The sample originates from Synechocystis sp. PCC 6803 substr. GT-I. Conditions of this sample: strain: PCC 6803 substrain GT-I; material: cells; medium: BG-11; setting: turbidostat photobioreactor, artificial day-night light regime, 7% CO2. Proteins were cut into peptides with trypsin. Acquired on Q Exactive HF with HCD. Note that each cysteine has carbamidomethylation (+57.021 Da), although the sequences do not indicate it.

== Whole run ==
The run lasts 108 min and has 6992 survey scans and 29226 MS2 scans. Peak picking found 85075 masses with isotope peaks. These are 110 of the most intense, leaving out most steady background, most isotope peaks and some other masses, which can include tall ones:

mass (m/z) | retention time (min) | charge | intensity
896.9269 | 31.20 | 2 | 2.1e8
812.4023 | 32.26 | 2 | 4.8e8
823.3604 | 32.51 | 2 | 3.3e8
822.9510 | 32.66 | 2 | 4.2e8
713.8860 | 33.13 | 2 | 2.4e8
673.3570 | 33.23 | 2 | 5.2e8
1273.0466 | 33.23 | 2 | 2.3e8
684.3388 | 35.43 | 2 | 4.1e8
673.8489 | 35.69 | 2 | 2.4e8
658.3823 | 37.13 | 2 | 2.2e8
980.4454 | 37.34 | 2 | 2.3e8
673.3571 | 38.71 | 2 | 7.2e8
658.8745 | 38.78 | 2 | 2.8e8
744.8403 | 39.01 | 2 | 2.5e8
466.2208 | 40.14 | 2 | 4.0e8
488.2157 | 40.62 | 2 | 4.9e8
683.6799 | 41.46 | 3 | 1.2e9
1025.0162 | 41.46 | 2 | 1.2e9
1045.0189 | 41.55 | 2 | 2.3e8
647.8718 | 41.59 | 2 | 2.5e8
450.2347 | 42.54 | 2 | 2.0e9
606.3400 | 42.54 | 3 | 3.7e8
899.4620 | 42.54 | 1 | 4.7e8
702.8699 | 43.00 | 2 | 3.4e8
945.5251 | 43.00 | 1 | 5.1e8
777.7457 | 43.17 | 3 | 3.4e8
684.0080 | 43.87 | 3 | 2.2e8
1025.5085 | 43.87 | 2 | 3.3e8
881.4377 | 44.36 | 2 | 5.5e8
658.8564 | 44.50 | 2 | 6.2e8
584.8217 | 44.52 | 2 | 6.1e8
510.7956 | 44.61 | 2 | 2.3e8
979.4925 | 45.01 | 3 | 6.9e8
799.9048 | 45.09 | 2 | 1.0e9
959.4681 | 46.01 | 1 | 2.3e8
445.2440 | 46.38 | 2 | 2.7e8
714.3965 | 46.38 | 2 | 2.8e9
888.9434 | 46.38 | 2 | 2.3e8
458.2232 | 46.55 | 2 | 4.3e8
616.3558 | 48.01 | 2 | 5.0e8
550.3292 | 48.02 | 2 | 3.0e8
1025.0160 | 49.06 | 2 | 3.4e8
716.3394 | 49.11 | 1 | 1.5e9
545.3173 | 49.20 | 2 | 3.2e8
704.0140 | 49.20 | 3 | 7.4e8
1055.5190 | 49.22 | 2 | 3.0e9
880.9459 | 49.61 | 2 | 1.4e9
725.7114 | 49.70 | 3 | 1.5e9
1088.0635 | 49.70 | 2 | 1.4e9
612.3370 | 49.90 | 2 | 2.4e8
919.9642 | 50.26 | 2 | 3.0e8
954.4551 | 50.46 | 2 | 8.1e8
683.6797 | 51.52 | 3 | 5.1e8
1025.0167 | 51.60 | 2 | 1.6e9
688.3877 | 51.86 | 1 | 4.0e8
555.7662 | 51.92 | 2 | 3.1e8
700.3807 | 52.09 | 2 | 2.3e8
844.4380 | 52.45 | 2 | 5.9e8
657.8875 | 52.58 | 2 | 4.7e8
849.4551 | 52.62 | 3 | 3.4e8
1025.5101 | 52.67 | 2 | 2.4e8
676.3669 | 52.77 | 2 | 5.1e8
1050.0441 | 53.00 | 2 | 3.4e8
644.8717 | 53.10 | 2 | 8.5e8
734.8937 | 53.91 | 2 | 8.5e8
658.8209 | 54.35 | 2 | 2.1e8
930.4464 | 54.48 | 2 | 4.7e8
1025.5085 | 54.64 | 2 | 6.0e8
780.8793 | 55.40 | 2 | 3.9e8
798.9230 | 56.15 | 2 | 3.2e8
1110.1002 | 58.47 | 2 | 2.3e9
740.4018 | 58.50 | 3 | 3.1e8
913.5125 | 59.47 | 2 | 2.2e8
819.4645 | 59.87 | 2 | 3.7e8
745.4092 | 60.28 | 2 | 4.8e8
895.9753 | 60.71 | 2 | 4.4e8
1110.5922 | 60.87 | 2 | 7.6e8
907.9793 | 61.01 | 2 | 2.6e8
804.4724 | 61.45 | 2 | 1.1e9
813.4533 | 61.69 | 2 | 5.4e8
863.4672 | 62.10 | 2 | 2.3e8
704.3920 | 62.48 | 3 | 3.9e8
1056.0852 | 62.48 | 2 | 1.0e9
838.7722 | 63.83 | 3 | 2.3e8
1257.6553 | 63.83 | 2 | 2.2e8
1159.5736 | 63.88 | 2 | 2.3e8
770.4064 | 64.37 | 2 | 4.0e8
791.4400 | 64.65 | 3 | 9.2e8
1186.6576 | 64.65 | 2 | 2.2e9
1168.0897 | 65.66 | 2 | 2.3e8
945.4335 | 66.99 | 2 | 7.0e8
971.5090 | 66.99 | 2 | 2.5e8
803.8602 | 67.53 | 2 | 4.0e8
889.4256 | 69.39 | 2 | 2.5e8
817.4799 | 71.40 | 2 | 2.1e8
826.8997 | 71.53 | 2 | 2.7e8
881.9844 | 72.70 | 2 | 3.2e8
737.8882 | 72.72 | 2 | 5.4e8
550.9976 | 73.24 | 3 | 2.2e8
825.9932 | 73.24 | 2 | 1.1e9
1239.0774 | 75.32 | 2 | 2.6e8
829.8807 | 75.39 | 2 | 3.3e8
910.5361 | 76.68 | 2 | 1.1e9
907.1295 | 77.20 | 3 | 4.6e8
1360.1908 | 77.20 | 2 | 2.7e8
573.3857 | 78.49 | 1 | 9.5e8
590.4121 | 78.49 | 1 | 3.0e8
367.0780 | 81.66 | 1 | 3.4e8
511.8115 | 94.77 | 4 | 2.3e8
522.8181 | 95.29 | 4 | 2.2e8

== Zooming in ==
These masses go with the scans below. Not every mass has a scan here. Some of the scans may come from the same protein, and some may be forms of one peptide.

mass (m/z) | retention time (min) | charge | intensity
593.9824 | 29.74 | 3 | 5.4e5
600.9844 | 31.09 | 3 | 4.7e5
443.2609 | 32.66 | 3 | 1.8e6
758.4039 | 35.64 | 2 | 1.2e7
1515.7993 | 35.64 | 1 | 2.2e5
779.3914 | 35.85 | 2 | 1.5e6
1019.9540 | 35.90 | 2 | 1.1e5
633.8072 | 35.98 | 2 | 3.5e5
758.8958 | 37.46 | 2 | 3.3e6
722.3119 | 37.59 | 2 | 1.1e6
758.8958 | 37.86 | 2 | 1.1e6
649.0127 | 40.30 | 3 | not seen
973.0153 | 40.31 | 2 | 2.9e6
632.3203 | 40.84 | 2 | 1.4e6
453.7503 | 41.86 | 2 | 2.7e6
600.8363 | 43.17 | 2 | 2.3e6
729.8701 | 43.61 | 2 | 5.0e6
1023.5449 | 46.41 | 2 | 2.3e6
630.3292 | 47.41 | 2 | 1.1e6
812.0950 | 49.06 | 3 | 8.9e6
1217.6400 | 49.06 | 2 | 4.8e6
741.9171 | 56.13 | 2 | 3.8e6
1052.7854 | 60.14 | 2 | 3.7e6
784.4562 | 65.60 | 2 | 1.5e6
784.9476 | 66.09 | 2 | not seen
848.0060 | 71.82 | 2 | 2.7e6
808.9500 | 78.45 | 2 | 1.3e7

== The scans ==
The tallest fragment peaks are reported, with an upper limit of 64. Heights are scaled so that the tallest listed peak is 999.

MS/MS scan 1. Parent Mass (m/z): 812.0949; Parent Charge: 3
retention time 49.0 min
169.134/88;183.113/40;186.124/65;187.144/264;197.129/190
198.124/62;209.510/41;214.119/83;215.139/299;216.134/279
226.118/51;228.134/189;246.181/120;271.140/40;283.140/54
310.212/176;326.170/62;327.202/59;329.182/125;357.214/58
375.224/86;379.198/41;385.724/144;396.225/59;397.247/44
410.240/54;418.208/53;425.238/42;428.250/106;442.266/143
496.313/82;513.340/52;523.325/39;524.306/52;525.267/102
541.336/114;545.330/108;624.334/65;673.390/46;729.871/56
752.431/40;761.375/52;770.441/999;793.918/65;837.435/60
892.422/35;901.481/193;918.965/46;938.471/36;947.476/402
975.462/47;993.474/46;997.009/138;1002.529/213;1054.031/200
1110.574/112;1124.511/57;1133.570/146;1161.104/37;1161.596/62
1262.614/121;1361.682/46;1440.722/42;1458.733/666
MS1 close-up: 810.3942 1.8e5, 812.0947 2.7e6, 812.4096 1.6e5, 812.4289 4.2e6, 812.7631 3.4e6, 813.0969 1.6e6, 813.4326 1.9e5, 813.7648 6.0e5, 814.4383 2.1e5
Possible peptides: {"LTLNVGYSKPVEMTMPQGIEVK": "confident"}
Matched peaks: internal NV-CO 186.124; a2 187.144; b2-H2O 197.129; internal PQ-CO 198.124; internal NV 214.119; b2 215.139; internal SK 216.134; internal PQ 226.118; internal LN 228.134; y2 246.181; internal NVG 271.140; internal PQG 283.140; b3-H2O 310.212; internal PVE 326.170; internal LNV 327.202; internal TLN 329.182; y3-H2O 357.214; y3 375.224; internal YSK 379.198; y7++ 385.724; internal PQGI 396.225; b4-NH3 425.238; internal TLNV 428.250; b4 442.266; a5 513.340; b5-H2O 523.325; b5-NH3 524.306; internal PQGIE 525.267; b5 541.336; y5 545.330; internal PQGIEV 624.334; y6 673.390; y13++ 729.871; y7-H2O 752.431; y7 770.441; y14++ 793.918; y15++ 837.435; y8 901.481; y16++ 918.965; y17-H2O++ 938.471; y17++ 947.476; y18++ 997.009; y9 1002.529; y19++ 1054.031; y20++ 1110.574; y10 1133.570; y21++ 1161.104; y21++ 13C 1161.596; y11 1262.614; y12 1361.682; y13-H2O 1440.722; y13 1458.733

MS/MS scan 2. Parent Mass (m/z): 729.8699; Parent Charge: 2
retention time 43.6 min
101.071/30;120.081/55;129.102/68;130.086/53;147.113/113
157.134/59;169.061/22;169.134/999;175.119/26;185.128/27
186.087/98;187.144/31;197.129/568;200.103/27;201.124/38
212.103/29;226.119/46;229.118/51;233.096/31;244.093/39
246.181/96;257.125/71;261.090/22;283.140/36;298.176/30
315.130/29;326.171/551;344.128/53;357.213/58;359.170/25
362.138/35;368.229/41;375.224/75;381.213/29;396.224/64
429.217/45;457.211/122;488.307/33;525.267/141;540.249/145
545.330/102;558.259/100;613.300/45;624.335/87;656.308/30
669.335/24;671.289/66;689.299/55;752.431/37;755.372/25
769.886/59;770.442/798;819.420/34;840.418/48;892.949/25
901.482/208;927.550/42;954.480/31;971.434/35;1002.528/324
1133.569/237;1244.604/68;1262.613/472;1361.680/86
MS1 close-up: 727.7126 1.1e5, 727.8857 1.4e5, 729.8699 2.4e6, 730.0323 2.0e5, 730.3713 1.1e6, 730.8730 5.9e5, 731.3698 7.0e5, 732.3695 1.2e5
Against scan 1, this peptide measures about 975.54 Da lighter. Shared peaks include that scan's y3, y5, y7, y8, y9, y10, y11 and y12.
Possible peptides: {"PVEMTMPQGIEVK": "confident"}
Matched peaks: imm Q 101.071; y1-H2O 129.102; y1-NH3 130.086; y1 147.113; a2 169.134; internal QG 186.087; b2 197.129; internal VE-CO 201.124; internal PQ 226.119; internal VE 229.118; internal MT 233.096; y2 246.181; internal EM 261.090; internal PQG 283.140; a3 298.176; b3 326.171; internal EMT-H2O 344.128; y3-H2O 357.213; internal EMT 362.138; y3 375.224; internal PQGI 396.224; a4 429.217; b4 457.211; y4 488.307; internal PQGIE 525.267; b5-H2O 540.249; y5 545.330; b5 558.259; internal PQGIEV 624.335; b6-H2O 671.289; b6 689.299; y7-H2O 752.431; y7 770.442; y8 901.482; b9 971.434; y9 1002.528; y10 1133.569; y11-H2O 1244.604; y11 1262.613; y12 1361.680

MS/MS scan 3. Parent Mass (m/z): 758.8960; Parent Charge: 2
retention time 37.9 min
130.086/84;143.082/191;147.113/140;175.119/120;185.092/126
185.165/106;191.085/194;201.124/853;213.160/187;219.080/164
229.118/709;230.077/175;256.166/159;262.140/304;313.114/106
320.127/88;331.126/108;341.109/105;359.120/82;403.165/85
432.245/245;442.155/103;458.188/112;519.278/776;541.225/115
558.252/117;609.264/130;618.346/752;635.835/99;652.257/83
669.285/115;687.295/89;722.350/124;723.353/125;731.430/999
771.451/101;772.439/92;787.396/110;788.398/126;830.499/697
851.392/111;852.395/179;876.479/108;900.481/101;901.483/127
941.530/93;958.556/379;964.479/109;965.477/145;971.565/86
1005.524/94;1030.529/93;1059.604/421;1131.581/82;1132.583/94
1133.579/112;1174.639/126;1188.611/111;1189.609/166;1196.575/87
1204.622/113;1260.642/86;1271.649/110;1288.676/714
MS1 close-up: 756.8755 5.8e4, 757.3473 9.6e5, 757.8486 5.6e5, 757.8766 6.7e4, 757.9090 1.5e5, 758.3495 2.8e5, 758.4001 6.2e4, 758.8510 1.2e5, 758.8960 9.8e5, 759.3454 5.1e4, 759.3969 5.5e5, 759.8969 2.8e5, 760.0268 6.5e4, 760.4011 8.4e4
Possible peptides: {"VENN(deam)TQVIVSGIDK": "fairly confident"}
Matched peaks: y1-NH3 130.086; y1 147.113; internal VI-CO 185.165; a2 201.124; internal VI 213.160; b2 229.118; internal NN(deam) 230.077; y2 262.140; internal NN(deam)T-H2O 313.114; internal NN(deam)T 331.126; internal ENN(deam)-H2O 341.109; internal ENN(deam) 359.120; y4 432.245; b4 458.188; y5 519.278; b5-H2O 541.225; y6 618.346; y12-H2O++ 635.835; b6-H2O 669.285; b6 687.295; y7 731.430; y8 830.499; y9-NH3 941.530; y9 958.556; y10 1059.604; y11 1174.639; y12-NH3 1271.649; y12 1288.676

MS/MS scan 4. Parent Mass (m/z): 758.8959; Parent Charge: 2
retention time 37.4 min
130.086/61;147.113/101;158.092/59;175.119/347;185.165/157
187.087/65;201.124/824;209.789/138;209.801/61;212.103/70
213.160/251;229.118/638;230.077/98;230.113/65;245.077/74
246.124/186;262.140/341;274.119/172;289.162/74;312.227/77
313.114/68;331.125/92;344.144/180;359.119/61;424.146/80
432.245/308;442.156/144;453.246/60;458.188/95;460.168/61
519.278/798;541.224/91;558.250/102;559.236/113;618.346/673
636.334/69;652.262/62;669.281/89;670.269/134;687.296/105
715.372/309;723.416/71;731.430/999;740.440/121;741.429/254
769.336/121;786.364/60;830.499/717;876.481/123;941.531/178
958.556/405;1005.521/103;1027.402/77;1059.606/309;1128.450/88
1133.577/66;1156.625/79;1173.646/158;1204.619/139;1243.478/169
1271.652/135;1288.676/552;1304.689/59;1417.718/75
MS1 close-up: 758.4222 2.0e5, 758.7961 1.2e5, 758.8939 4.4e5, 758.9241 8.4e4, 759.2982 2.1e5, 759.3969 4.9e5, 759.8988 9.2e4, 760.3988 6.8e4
The same precursor as scan 3 and at about the same time. A modification may sit on another residue here, which would move the fragments between the two sites. Shared peaks include that scan's y4, y5, y6, y7, y8, y9, y10 and y12.
Possible peptides: {"VEN(deam)NTQVIVSGIDK": "confident"}
Matched peaks: y1-NH3 130.086; y1 147.113; internal VI-CO 185.165; a2 201.124; internal TQ-H2O 212.103; internal VI 213.160; b2 229.118; internal N(deam)N 230.077; internal TQ 230.113; internal EN(deam) 245.077; y2 262.140; internal VIV 312.227; internal N(deam)NT-H2O 313.114; internal N(deam)NT 331.125; b3 344.144; internal EN(deam)N 359.119; y4 432.245; b4 458.188; internal EN(deam)NT 460.168; y5 519.278; b5-H2O 541.224; b5 559.236; y6 618.346; y12-NH3++ 636.334; b6-H2O 669.281; b6-NH3 670.269; b6 687.296; y7 731.430; b7-NH3 769.336; b7 786.364; y8 830.499; y9-NH3 941.531; y9 958.556; y10 1059.606; y11-NH3 1156.625; y11 1173.646; y12-NH3 1271.652; y12 1288.676; y13 1417.718

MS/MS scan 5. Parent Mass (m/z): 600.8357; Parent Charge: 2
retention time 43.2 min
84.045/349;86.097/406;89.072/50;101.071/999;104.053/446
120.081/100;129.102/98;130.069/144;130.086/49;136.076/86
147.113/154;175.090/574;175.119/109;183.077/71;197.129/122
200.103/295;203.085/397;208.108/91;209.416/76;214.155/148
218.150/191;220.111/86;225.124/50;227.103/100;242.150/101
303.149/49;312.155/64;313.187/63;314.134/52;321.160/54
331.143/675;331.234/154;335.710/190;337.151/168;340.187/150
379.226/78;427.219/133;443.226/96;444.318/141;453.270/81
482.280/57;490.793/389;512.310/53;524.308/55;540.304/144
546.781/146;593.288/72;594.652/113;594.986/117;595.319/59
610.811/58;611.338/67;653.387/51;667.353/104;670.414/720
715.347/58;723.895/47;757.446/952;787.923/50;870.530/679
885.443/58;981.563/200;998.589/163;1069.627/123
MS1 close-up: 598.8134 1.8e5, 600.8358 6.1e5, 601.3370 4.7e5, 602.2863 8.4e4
Possible peptides: {"MAQLSPELLAK": "confident"}
Matched peaks: imm E-H2O 84.045; imm L/I 86.097; imm Q 101.071; imm M 104.053; y1-H2O 129.102; y1-NH3 130.086; y1 147.113; a2 175.090; internal AQ 200.103; b2 203.085; internal QL-CO 214.155; y2 218.150; internal PE 227.103; internal QL 242.150; a3 303.149; internal AQL 313.187; internal SPE 314.134; b3 331.143; y3 331.234; y6++ 335.710; internal PEL 340.187; y7++ 379.226; internal LSPE 427.219; y4 444.318; internal PELL 453.270; y9-H2O++ 490.793; internal PELLA 524.308; y6-NH3 653.387; y6 670.414; y7 757.446; y8 870.530; y9-NH3 981.563; y9 998.589; y10 1069.627

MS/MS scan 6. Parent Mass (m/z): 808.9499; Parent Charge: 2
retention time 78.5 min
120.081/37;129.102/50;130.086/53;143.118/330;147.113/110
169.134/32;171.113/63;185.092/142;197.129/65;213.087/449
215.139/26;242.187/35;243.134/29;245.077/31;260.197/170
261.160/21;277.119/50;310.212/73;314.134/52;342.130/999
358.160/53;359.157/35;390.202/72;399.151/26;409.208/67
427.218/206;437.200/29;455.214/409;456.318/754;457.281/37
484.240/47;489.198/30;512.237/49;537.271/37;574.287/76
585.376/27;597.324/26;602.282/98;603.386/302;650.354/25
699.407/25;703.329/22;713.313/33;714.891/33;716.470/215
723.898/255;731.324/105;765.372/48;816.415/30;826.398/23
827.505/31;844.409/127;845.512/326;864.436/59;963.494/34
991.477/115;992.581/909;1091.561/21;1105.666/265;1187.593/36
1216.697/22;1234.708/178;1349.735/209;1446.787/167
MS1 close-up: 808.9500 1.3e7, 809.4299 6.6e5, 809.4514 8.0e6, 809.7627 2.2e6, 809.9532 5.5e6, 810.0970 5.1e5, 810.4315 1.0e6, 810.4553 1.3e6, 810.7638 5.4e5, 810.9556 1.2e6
Possible peptides: {"GIPDEIFELFPVLK": "confident"}
Matched peaks: imm F 120.081; y1-H2O 129.102; y1-NH3 130.086; a2 143.118; y1 147.113; internal PV-CO 169.134; b2 171.113; internal PD-CO 185.092; internal PV 197.129; internal PD 213.087; internal EI-CO 215.139; y2-H2O 242.187; internal EI 243.134; internal DE 245.077; y2 260.197; internal IF 261.160; internal FE 277.119; internal PVL 310.212; internal PDE 342.130; internal DEI 358.160; internal EIF 390.202; internal IPDE 455.214; y4 456.318; internal LFPV 457.281; a5 484.240; b5 512.237; internal FELF 537.271; internal PDEIF 602.282; y5 603.386; y12-H2O++ 714.891; y6 716.470; y12++ 723.898; internal PDEIFE 731.324; y7-H2O 827.505; y7 845.512; y8 992.581; y9 1105.666; y10-H2O 1216.697; y10 1234.708; y11 1349.735; y12 1446.787

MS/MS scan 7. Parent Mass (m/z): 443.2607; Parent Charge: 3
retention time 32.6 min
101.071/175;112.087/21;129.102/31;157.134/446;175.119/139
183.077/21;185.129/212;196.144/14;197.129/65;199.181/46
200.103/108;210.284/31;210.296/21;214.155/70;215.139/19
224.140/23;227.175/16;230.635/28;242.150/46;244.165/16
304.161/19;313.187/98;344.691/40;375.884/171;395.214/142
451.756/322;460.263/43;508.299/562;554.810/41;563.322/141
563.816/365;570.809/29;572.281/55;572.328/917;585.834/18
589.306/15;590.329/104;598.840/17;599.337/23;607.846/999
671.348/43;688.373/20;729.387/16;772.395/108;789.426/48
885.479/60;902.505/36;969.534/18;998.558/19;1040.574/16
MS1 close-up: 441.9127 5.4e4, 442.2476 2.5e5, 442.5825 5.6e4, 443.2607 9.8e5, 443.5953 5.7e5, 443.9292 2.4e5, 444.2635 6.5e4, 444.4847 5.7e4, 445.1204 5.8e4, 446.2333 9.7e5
Possible peptides: {"LAQLLTVERER": "confident"}
Matched peaks: imm Q 101.071; imm R-NH3 112.087; a2 157.134; y1 175.119; b2 185.129; internal LT-H2O 197.129; internal LL-CO 199.181; internal AQ 200.103; internal QL-CO 214.155; internal LT 215.139; internal LL 227.175; y3++ 230.635; internal QL 242.150; y2 304.161; b3 313.187; y5++ 344.691; y6++ 395.214; y7++ 451.756; y3 460.263; y8++ 508.299; y9-H2O++ 563.322; y9-NH3++ 563.816; y4-NH3 572.281; y9++ 572.328; y4 589.306; y10-H2O++ 598.840; y10-NH3++ 599.337; y10++ 607.846; y5-NH3 671.348; y5 688.373; y6-NH3 772.395; y6 789.426; y7-NH3 885.479; y7 902.505; y8-NH3 998.558

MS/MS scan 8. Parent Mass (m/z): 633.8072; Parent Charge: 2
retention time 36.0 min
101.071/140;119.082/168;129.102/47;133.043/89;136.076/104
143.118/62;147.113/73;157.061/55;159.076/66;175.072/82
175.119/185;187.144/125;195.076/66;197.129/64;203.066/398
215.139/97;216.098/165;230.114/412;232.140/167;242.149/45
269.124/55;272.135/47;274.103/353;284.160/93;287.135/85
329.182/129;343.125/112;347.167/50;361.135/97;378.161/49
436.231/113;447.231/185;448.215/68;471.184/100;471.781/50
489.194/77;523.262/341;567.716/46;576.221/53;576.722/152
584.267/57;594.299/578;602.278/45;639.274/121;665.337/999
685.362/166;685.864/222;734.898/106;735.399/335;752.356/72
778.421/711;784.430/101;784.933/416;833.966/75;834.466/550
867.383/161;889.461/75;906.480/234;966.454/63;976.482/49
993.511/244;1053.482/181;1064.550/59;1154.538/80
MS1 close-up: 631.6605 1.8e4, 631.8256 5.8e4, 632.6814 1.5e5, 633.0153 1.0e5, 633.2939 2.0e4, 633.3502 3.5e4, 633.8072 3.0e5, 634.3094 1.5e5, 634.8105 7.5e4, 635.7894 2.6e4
Possible peptides: {"SDASQLAASFNR": "confident"}
Matched peaks: imm Q 101.071; internal AS 159.076; a2 175.072; y1 175.119; b2 203.066; internal SQ 216.098; internal AAS 230.114; internal QL 242.149; internal ASQ-H2O 269.124; y2-NH3 272.135; b3 274.103; internal ASQ 287.135; internal SQL 329.182; b4-H2O 343.125; b4 361.135; y3 436.231; b5-H2O 471.184; b5 489.194; y4 523.262; b6-H2O 584.267; y5 594.299; b6 602.278; y6 665.337; y7 778.421; y8-NH3 889.461; y8 906.480; y9-NH3 976.482; y9 993.511; y10 1064.550

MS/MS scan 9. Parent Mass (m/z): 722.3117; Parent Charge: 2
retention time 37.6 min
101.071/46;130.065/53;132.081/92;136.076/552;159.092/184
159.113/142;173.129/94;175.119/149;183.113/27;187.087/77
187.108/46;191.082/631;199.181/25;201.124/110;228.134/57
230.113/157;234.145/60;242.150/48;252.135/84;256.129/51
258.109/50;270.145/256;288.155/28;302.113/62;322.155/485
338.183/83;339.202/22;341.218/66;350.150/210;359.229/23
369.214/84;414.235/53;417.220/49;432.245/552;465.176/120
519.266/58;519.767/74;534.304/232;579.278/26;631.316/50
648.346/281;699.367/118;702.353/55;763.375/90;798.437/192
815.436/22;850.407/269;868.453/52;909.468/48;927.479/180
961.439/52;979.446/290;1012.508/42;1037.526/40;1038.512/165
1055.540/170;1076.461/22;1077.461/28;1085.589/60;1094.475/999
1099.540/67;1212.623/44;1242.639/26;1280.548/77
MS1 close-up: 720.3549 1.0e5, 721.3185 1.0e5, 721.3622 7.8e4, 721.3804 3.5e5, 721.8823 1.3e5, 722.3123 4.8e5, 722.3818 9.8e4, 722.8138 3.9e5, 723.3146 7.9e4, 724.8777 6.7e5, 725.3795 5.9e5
Possible peptides: {"YWDESDNPVYR": "confident"}
Matched peaks: imm Y 136.076; imm W 159.092; y1 175.119; internal WD 302.113; a2 322.155; y2 338.183; b2 350.150; b3 465.176; y4 534.304; y5-NH3 631.316; y5 648.346; y6 763.375; y7 850.407; y8-H2O 961.439; y8 979.446; y9-H2O 1076.461; y9-H2O 13C 1077.461; y9 1094.475; y10 1280.548

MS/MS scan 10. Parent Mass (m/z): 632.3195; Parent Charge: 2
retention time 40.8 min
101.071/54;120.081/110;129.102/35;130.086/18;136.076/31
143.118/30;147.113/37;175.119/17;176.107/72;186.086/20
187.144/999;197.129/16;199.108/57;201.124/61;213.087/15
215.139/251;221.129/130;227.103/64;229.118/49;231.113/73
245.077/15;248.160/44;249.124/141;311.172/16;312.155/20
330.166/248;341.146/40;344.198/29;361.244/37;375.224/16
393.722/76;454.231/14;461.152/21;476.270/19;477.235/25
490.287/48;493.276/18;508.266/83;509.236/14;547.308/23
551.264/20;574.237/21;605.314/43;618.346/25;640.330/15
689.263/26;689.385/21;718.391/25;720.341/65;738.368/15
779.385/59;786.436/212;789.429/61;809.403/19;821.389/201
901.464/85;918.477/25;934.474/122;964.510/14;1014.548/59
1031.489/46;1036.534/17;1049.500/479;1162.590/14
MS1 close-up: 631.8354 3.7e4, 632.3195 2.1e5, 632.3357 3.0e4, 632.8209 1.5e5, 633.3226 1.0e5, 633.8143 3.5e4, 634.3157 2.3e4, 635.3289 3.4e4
Possible peptides: {"TLDLTDDELTK": "confident"}
Matched peaks: y1-H2O 129.102; y1-NH3 130.086; y1 147.113; a2 187.144; b2-H2O 197.129; internal LD-CO 201.124; b2 215.139; internal LD 229.118; internal DE 245.077; y2 248.160; b3-H2O 312.155; b3 330.166; y3 361.244; internal TDDE 461.152; y4 490.287; y5 605.314; y6 720.341; y7 821.389; y8 934.474; y9-H2O 1031.489; y9 1049.500; y10 1162.590

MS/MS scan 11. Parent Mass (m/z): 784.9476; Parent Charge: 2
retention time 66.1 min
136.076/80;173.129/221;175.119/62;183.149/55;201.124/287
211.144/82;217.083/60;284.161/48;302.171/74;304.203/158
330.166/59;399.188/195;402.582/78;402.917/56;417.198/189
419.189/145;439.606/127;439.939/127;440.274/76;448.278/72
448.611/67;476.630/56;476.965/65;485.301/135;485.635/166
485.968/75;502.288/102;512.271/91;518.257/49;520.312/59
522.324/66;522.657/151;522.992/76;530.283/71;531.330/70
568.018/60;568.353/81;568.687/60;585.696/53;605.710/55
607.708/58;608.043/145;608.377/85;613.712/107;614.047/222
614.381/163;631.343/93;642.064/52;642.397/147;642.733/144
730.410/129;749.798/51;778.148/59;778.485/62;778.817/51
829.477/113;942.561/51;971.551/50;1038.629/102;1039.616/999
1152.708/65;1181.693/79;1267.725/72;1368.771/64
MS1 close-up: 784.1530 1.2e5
Possible peptides: {"SLTDLPLVVLVN(deam)ER": "fairly confident"}
Matched peaks: a2 173.129; y1 175.119; internal LP-CO 183.149; b2 201.124; internal LP 211.144; internal TD 217.083; b3-H2O 284.161; b3 302.171; internal LTD 330.166; b4-H2O 399.188; b4 417.198; y3 419.189; a5 502.288; b5-H2O 512.271; y4 518.257; y9++ 520.312; b5 530.283; y5 631.343; y6 730.410; y7 829.477; y8 942.561; y9 1039.616; y10 1152.708; y11 1267.725; y12 1368.771

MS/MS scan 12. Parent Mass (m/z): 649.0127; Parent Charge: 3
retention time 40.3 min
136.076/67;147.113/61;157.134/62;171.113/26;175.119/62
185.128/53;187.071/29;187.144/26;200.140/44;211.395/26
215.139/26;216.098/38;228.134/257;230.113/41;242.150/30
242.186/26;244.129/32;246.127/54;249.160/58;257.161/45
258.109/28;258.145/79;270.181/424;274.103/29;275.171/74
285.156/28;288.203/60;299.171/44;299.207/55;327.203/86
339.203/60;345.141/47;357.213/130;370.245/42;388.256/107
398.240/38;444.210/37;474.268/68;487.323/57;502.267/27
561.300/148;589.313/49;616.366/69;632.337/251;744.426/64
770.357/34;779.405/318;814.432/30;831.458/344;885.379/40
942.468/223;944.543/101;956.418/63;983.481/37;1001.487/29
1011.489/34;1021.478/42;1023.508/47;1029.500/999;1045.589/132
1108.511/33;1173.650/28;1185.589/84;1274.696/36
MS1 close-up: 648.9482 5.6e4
Possible peptides: {"GGIVASGETQTLSQEVIQK": "confident"}
Matched peaks: y1 147.113; a3 200.140; internal ASG 216.098; b3 228.134; y2-H2O 257.161; y2-NH3 258.145; internal GIV 270.181; internal SGE 274.103; y2 275.171; a4 299.207; b4 327.203; internal SQE 345.141; y3-H2O 370.245; y3 388.256; b5 398.240; internal SQEV 444.210; y4 487.323; y5 616.366; y6 744.426; y7-NH3 814.432; y7 831.458; y8 944.543; b11-H2O 983.481; b11 1001.487; y9 1045.589; y10 1173.650; y11 1274.696

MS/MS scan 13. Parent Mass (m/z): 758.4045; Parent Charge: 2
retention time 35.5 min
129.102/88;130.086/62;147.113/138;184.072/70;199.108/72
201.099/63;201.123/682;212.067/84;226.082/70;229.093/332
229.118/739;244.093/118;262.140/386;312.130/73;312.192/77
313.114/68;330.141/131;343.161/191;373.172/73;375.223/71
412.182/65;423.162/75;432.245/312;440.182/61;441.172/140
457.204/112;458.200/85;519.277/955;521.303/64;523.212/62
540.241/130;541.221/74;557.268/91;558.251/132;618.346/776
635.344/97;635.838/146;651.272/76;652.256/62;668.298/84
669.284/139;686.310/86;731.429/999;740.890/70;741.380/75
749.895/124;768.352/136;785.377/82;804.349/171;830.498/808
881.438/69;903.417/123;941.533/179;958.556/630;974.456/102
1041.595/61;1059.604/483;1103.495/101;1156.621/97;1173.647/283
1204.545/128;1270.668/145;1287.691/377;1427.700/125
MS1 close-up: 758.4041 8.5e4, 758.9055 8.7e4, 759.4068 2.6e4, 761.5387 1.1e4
Relative to scan 4, this peptide measures about 0.98 Da lighter. The peaks in common include that scan's y4, y5, y6, y7, y8, y9, y10 and y11. Moved by the same mass: that scan's b3 to 343.161, b4 to 457.204, b5 to 558.251, b6 to 686.310, b7 to 785.377.
Possible peptides: {"VENNTQVIVSGIDK": "confident"}
Matched peaks: y1-H2O 129.102; y1-NH3 130.086; y1 147.113; internal NN-CO 201.099; a2 201.123; internal EN-H2O 226.082; internal NN 229.093; b2 229.118; internal EN 244.093; y2 262.140; internal NNT-H2O 312.130; internal NNT 330.141; b3 343.161; internal SGID 373.172; y3 375.223; y4 432.245; b4 457.204; internal NNTQ 458.200; y5 519.277; y10-H2O++ 521.303; b5-H2O 540.241; b5-NH3 541.221; b5 558.251; y6 618.346; y12-H2O++ 635.344; y12-NH3++ 635.838; b6-H2O 668.298; b6-NH3 669.284; b6 686.310; y7 731.429; p-NH3++ 749.895; b7-NH3 768.352; b7 785.377; y8 830.498; b8-NH3 881.438; y9-NH3 941.533; y9 958.556; y10-H2O 1041.595; y10 1059.604; y11-NH3 1156.621; y11 1173.647; y12-NH3 1270.668; y12 1287.691

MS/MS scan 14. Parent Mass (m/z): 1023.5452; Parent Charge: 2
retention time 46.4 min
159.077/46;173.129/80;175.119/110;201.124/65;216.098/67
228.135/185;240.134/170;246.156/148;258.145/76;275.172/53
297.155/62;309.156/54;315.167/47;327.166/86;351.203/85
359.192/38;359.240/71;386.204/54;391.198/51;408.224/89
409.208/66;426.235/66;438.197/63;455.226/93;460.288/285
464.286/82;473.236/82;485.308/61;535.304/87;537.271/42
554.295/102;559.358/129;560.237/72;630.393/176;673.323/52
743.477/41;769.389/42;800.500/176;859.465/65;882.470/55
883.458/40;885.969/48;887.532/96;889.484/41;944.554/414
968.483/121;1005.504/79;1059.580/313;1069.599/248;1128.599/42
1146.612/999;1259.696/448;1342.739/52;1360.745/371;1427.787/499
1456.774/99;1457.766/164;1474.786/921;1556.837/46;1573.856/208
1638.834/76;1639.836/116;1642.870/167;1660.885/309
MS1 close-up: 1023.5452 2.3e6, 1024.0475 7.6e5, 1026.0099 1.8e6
Possible peptides: {"GTVQSVNTLSDGSGLAVTIAR": "confident"}
Matched peaks: b2 159.077; internal TV-CO 173.129; y1 175.119; internal TV 201.124; internal QS 216.098; internal VQ 228.135; b3-H2O 240.134; y2 246.156; b3 258.145; internal VQS-H2O 297.155; internal VQS 315.167; y3 359.240; b4 386.204; b5-H2O 455.226; y4 460.288; b5 473.236; b6-H2O 554.295; y5 559.358; y6 630.393; y7 743.477; b8-H2O 769.389; y8 800.500; b9-H2O 882.470; b9-NH3 883.458; y18-H2O++ 885.969; y9 887.532; y10 944.554; y11 1059.580; y12-H2O 1128.599; y12 1146.612; y13 1259.696; y14-H2O 1342.739; y14 1360.745; y15-H2O 1456.774; y15-NH3 1457.766; y15 1474.786; y16-NH3 1556.837; y16 1573.856; y17-H2O 1642.870; y17 1660.885

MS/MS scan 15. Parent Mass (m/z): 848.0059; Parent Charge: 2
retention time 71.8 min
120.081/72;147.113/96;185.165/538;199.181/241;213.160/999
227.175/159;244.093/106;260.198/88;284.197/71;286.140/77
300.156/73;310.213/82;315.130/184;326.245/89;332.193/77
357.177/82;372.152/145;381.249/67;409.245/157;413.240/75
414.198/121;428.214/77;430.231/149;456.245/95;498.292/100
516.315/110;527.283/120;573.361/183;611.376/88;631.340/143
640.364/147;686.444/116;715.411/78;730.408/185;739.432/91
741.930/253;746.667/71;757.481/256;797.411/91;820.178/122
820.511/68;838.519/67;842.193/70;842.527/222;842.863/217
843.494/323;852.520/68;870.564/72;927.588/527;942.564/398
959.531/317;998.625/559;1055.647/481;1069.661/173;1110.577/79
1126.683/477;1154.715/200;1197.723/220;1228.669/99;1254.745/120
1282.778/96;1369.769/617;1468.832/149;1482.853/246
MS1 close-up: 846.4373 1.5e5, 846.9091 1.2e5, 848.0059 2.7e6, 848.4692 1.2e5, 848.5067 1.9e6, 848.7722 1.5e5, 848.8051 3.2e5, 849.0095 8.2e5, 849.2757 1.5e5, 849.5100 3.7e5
Possible peptides: {"LLGEQVIVLVDALQGK": "confident"}
Matched peaks: y1 147.113; a2 199.181; b2 227.175; b3 284.197; internal VDA 286.140; internal LGE 300.156; internal GEQ 315.130; internal IVL 326.245; y3 332.193; internal EQV 357.177; b4 413.240; internal GEQV 414.198; internal LGEQ 428.214; y5 516.315; y6 631.340; b6 640.364; y7 730.408; y8 843.494; b8 852.520; y9 942.564; y10 1055.647; y11 1154.715; y12 1282.778; y14 1468.832

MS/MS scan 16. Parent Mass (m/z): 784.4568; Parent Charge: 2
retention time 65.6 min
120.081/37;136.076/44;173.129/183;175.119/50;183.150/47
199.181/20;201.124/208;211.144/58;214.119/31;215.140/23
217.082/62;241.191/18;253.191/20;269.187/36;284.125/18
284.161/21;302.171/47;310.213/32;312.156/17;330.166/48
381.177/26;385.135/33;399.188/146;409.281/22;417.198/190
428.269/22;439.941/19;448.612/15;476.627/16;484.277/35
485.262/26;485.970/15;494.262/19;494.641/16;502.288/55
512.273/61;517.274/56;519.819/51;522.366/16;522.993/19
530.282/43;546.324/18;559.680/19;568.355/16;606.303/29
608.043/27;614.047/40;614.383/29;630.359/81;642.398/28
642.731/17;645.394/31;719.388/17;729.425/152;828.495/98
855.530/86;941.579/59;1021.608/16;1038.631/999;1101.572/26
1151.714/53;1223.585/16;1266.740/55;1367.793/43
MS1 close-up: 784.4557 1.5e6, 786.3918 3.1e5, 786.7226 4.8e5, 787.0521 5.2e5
Compared with scan 11, this peptide measures about 0.98 Da lighter. Shared peaks include that scan's b2, b3, b4, b5 and y1. Moved by the same mass: that scan's y4 to 517.274, y5 to 630.359, y6 to 729.425, y7 to 828.495, y8 to 941.579.
Possible peptides: {"SLTDLPLVVLVNER": "confident"}
Matched peaks: a2 173.129; y1 175.119; internal LP-CO 183.150; b2 201.124; internal LP 211.144; internal VN 214.119; internal LT 215.140; internal TD 217.082; b3-H2O 284.161; b3 302.171; internal PLV 310.213; internal LTD-H2O 312.156; internal LTD 330.166; b4-H2O 399.188; internal PLVV 409.281; b4 417.198; a5 502.288; b5-H2O 512.273; y4 517.274; y9++ 519.819; internal PLVVL 522.366; b5 530.282; y5 630.359; y6 729.425; y7 828.495; y8 941.579; y9-NH3 1021.608; y9 1038.631; y10 1151.714; y11 1266.740; y12 1367.793

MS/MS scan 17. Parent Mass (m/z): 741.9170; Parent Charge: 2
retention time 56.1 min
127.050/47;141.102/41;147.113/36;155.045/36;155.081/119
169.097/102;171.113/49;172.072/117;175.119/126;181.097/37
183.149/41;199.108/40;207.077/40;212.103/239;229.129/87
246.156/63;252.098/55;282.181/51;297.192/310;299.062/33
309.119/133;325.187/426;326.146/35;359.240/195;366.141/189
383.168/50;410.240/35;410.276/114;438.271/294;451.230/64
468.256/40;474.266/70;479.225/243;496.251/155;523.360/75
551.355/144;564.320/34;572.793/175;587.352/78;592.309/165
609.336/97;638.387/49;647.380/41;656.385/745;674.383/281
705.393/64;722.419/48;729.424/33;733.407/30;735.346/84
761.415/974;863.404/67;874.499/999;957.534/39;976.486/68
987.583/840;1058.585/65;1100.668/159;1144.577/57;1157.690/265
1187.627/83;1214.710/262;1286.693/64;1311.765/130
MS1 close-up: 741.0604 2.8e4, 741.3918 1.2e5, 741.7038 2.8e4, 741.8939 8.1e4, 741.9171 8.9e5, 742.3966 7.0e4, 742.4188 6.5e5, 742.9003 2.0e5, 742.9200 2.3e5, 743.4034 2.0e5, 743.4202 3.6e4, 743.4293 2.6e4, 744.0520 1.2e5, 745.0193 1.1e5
Possible peptides: {"GNPGGLLLSSIDIAR": "confident"}
Matched peaks: b2-NH3 155.045; internal PG 155.081; internal GL 171.113; b2 172.072; y1 175.119; internal NP 212.103; y2-NH3 229.129; y2 246.156; b3-NH3 252.098; b4-NH3 309.119; internal PGGL 325.187; b4 326.146; y3 359.240; b5-NH3 366.141; b5 383.168; internal PGGLL 438.271; a6 468.256; y4 474.266; b6-NH3 479.225; b6 496.251; internal PGGLLL 551.355; y5 587.352; b7-NH3 592.309; b7 609.336; y13-H2O++ 647.380; y13++ 656.385; y6 674.383; b8-NH3 705.393; b8 722.419; p-NH3++ 733.407; y7 761.415; y8 874.499; y9 987.583; y10 1100.668; y11 1157.690; y12 1214.710; y13 1311.765
Probably mixed in: PTVETDLAQILER [z=2] - b2 199.108; y6 729.424; y8 957.534; y9 1058.585; y10 1187.627; y11 1286.693

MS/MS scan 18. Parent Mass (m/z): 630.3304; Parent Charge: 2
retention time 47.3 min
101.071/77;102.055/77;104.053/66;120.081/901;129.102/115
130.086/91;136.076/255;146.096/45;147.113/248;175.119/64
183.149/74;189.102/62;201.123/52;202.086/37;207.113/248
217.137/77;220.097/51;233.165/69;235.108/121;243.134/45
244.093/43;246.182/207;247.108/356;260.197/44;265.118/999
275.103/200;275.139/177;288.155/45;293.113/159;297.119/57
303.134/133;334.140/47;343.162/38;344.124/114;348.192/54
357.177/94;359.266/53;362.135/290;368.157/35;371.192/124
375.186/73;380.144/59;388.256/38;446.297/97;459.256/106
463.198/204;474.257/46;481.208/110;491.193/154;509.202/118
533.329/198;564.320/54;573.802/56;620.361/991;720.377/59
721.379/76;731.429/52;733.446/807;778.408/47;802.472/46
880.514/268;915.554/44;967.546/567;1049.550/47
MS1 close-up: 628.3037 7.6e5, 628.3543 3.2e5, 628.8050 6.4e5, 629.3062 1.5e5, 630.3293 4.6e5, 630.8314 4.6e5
Possible peptides: {"EYSFLSSSIVK": "confident"}
Matched peaks: a1 102.055; imm F 120.081; y1-H2O 129.102; y1-NH3 130.086; imm Y 136.076; y1 147.113; internal LS 201.123; internal SF-CO 207.113; internal SF 235.108; y2 246.182; a2 265.118; b2-H2O 275.103; internal LSS 288.155; b2 293.113; internal SFL 348.192; y3 359.266; b3-H2O 362.135; internal LSSS 375.186; b3 380.144; y4 446.297; b4-H2O 509.202; y5 533.329; y6 620.361; y7 733.446; y8 880.514; y9 967.546

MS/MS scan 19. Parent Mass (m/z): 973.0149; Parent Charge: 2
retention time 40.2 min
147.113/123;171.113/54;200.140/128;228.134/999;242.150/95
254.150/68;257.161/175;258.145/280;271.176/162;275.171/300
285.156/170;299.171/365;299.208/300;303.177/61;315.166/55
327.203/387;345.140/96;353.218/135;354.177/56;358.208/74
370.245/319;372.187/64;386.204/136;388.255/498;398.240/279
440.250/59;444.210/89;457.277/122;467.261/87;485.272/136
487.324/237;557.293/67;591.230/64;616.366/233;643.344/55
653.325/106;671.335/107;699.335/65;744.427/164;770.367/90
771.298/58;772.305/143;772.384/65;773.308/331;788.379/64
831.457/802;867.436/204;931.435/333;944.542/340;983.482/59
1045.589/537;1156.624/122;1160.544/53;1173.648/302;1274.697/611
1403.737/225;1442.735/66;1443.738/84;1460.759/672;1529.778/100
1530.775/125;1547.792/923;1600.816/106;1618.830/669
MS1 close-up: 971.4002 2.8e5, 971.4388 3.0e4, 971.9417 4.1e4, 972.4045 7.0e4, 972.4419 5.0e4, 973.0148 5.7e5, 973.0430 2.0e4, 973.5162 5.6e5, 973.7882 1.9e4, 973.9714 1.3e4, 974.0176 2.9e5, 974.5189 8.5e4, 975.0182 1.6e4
The same neutral mass as scan 12, at another charge and at about the same time. The peaks in common include that scan's y4, y5, y6, y7, y8, y9, y10 and y11.
Possible peptides: {"GGIVASGETQTLSQEVIQK": "confident"}
Matched peaks: y1 147.113; internal GI 171.113; a3 200.140; b3 228.134; internal IQ 242.150; y2-H2O 257.161; y2-NH3 258.145; y2 275.171; a4 299.208; internal VASG 315.166; b4 327.203; internal SQE 345.140; y3-H2O 370.245; y3 388.255; b5 398.240; internal SQEV 444.210; a6 457.277; b6-H2O 467.261; b6 485.272; y4 487.324; y5 616.366; a8 643.344; b8-H2O 653.325; b8 671.335; y6 744.427; b9 772.384; y7 831.457; y8 944.542; b11-H2O 983.482; y9 1045.589; y10-NH3 1156.624; y10 1173.648; y11 1274.697; y12 1403.737; y13-NH3 1443.738; y13 1460.759; y14-H2O 1529.778; y14-NH3 1530.775; y14 1547.792; y15-H2O 1600.816; y15 1618.830

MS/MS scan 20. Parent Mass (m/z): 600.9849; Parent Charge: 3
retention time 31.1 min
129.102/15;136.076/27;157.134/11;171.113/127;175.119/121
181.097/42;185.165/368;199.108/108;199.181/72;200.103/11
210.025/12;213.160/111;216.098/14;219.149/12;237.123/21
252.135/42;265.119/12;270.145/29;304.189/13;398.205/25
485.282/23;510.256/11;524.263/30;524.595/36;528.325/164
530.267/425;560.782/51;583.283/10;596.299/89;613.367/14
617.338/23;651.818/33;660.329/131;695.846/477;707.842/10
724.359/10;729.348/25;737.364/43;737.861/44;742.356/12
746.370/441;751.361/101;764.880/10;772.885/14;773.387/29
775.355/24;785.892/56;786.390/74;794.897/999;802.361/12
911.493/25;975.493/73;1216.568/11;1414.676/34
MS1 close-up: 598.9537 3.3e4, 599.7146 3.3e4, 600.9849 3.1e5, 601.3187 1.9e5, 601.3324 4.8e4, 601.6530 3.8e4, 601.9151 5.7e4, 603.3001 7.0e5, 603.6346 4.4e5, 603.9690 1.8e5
Possible peptides: {"VIPTAQATNLTMNRDR": "confident"}
Matched peaks: internal PT-CO 171.113; y1 175.119; internal PT-H2O 181.097; a2 185.165; internal PT 199.108; internal AQ 200.103; b2 213.160; internal TN 216.098; internal PTA-H2O 252.135; internal PTA 270.145; internal PTAQ 398.205; y8++ 510.256; y14+++ 530.267; y9++ 560.782; y10++ 596.299; y11-NH3++ 651.818; y11++ 660.329; y12++ 695.846; y13-H2O++ 737.364; y13-NH3++ 737.861; y13++ 746.370; y6-NH3 775.355; y14-H2O++ 785.892; y14-NH3++ 786.390; y14++ 794.897

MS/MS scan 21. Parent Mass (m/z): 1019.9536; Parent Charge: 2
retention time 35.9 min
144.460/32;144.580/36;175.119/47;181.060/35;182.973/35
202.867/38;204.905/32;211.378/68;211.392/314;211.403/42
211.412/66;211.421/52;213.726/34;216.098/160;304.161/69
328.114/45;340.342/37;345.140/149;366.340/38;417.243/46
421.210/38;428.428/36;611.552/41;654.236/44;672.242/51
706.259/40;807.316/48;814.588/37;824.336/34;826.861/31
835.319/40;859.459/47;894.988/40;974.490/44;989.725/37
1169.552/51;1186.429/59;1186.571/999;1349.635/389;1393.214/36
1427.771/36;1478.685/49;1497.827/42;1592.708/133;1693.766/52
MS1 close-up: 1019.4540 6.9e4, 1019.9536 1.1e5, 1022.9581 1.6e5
Possible peptides: {"SQETNEYPDDSLNQIER selected as M+1": "confident"}
Matched peaks: y1 175.119; b2 216.098; y2 304.161; b3-NH3 328.114; b3 345.140; y3 417.243; b6-NH3 672.242; y7 859.459; y8 974.490; y10-NH3 1169.552; y10 1186.571; y11 1349.635; y12 1478.685; y13 1592.708; y14 1693.766

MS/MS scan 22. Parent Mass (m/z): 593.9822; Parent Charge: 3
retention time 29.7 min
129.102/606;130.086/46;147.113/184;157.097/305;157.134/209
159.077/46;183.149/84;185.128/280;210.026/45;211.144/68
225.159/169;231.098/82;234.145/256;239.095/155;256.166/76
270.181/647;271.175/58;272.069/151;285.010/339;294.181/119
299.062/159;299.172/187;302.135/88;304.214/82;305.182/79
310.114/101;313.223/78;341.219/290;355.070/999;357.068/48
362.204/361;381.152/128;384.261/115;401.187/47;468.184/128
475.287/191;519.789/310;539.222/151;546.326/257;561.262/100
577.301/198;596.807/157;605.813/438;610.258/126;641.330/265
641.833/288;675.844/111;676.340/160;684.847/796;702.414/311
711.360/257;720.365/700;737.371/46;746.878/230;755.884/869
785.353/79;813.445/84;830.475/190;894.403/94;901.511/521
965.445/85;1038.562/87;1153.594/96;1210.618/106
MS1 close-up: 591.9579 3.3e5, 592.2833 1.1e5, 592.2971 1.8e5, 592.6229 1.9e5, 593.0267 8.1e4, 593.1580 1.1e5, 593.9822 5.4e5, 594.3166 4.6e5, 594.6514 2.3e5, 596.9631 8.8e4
Possible peptides: {"GVIAASAGN(deam)HAQGVALGASK": "confident"}
Matched peaks: a2 129.102; y1-NH3 130.086; y1 147.113; b2 157.097; internal IA-CO 157.134; internal AS 159.077; internal IA 185.128; y2 234.145; internal IAA 256.166; b3 270.181; y3 305.182; internal GN(deam)H 310.114; a4 313.223; b4 341.219; y4 362.204; internal AGN(deam)H 381.152; y5 475.287; y11++ 519.789; y6 546.326; y12++ 577.301; y13-H2O++ 596.807; y13++ 605.813; y14++ 641.330; y14++ 13C 641.833; y15-H2O++ 675.844; y15-NH3++ 676.340; y15++ 684.847; y8 702.414; y16-H2O++ 711.360; y16++ 720.365; y17-H2O++ 746.878; y17++ 755.884; y9-NH3 813.445; y9 830.475; y10 901.511; y11 1038.562; y12 1153.594; y13 1210.618

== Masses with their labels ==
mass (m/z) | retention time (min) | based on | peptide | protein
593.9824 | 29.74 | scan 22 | GVIAASAGN(deam)HAQGVALGASK | ilvA
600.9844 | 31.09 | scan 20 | VIPTAQATNLTMNRDR | purT
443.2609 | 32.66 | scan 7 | LAQLLTVERER | rpmC
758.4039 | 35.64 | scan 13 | VENNTQVIVSGIDK | rplF
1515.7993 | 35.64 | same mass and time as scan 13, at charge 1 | VENNTQVIVSGIDK | rplF
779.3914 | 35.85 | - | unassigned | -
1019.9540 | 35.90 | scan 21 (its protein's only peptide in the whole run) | SQETNEYPDDSLNQIER selected as M+1 | Sll1265 protein (P73551) (rests on one peptide)
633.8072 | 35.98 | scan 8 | SDASQLAASFNR | ilvA
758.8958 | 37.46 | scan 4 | VEN(deam)NTQVIVSGIDK | rplF
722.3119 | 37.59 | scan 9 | YWDESDNPVYR | ilvA
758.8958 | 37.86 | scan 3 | VENN(deam)TQVIVSGIDK | rplF
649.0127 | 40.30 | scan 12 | GGIVASGETQTLSQEVIQK | braG or livF
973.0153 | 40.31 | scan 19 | GGIVASGETQTLSQEVIQK | braG or livF
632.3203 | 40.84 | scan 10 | TLDLTDDELTK | ilvA
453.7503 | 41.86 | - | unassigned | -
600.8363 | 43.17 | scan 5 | MAQLSPELLAK | ilvA
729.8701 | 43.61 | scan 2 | PVEMTMPQGIEVK | rplF
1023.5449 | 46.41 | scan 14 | GTVQSVNTLSDGSGLAVTIAR | ctpB
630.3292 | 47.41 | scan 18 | EYSFLSSSIVK | coaD
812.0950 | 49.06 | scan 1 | LTLNVGYSKPVEMTMPQGIEVK | rplF
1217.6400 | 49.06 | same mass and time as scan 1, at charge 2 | LTLNVGYSKPVEMTMPQGIEVK | rplF
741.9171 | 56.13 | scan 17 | GNPGGLLLSSIDIAR | ctpB
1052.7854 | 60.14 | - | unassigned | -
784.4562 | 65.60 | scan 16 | SLTDLPLVVLVNER | ctpB
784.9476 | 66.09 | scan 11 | SLTDLPLVVLVN(deam)ER | ctpB
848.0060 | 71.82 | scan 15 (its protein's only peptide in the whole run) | LLGEQVIVLVDALQGK | Sll1265 protein (P73551) (rests on one peptide)
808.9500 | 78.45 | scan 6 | GIPDEIFELFPVLK | braG or livF

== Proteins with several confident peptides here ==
- Scans 1, 2, 3, 4 and 13: 3 peptides of Large ribosomal subunit protein uL6 (rplF, P73306). These scans cover residues 103-138 of its 179 residues.
- Scans 5, 8, 9, 10 and 22: 5 peptides of L-threonine dehydratase (ilvA, P73375). These scans cover residues 59-89, 379-390, 395-405 and 494-504 of its 508 residues.
- Scans 6, 12 and 19: 2 peptides of High-affinity branched-chain amino acid transport ATP-binding protein (braG or livF, Q55753). These scans cover residues 129-142 and 227-245 of its 249 residues.
- Scans 11, 14, 16 and 17: 3 peptides of Carboxyl-terminal-processing protease (ctpB, P75023). These scans cover residues 282-296, 323-336 and 365-385 of its 462 residues.
- Scans 15 and 21: 2 peptides of Sll1265 protein (sll1265, P73551). These scans cover residues 1783-1799 and 1887-1902 of its 1978 residues.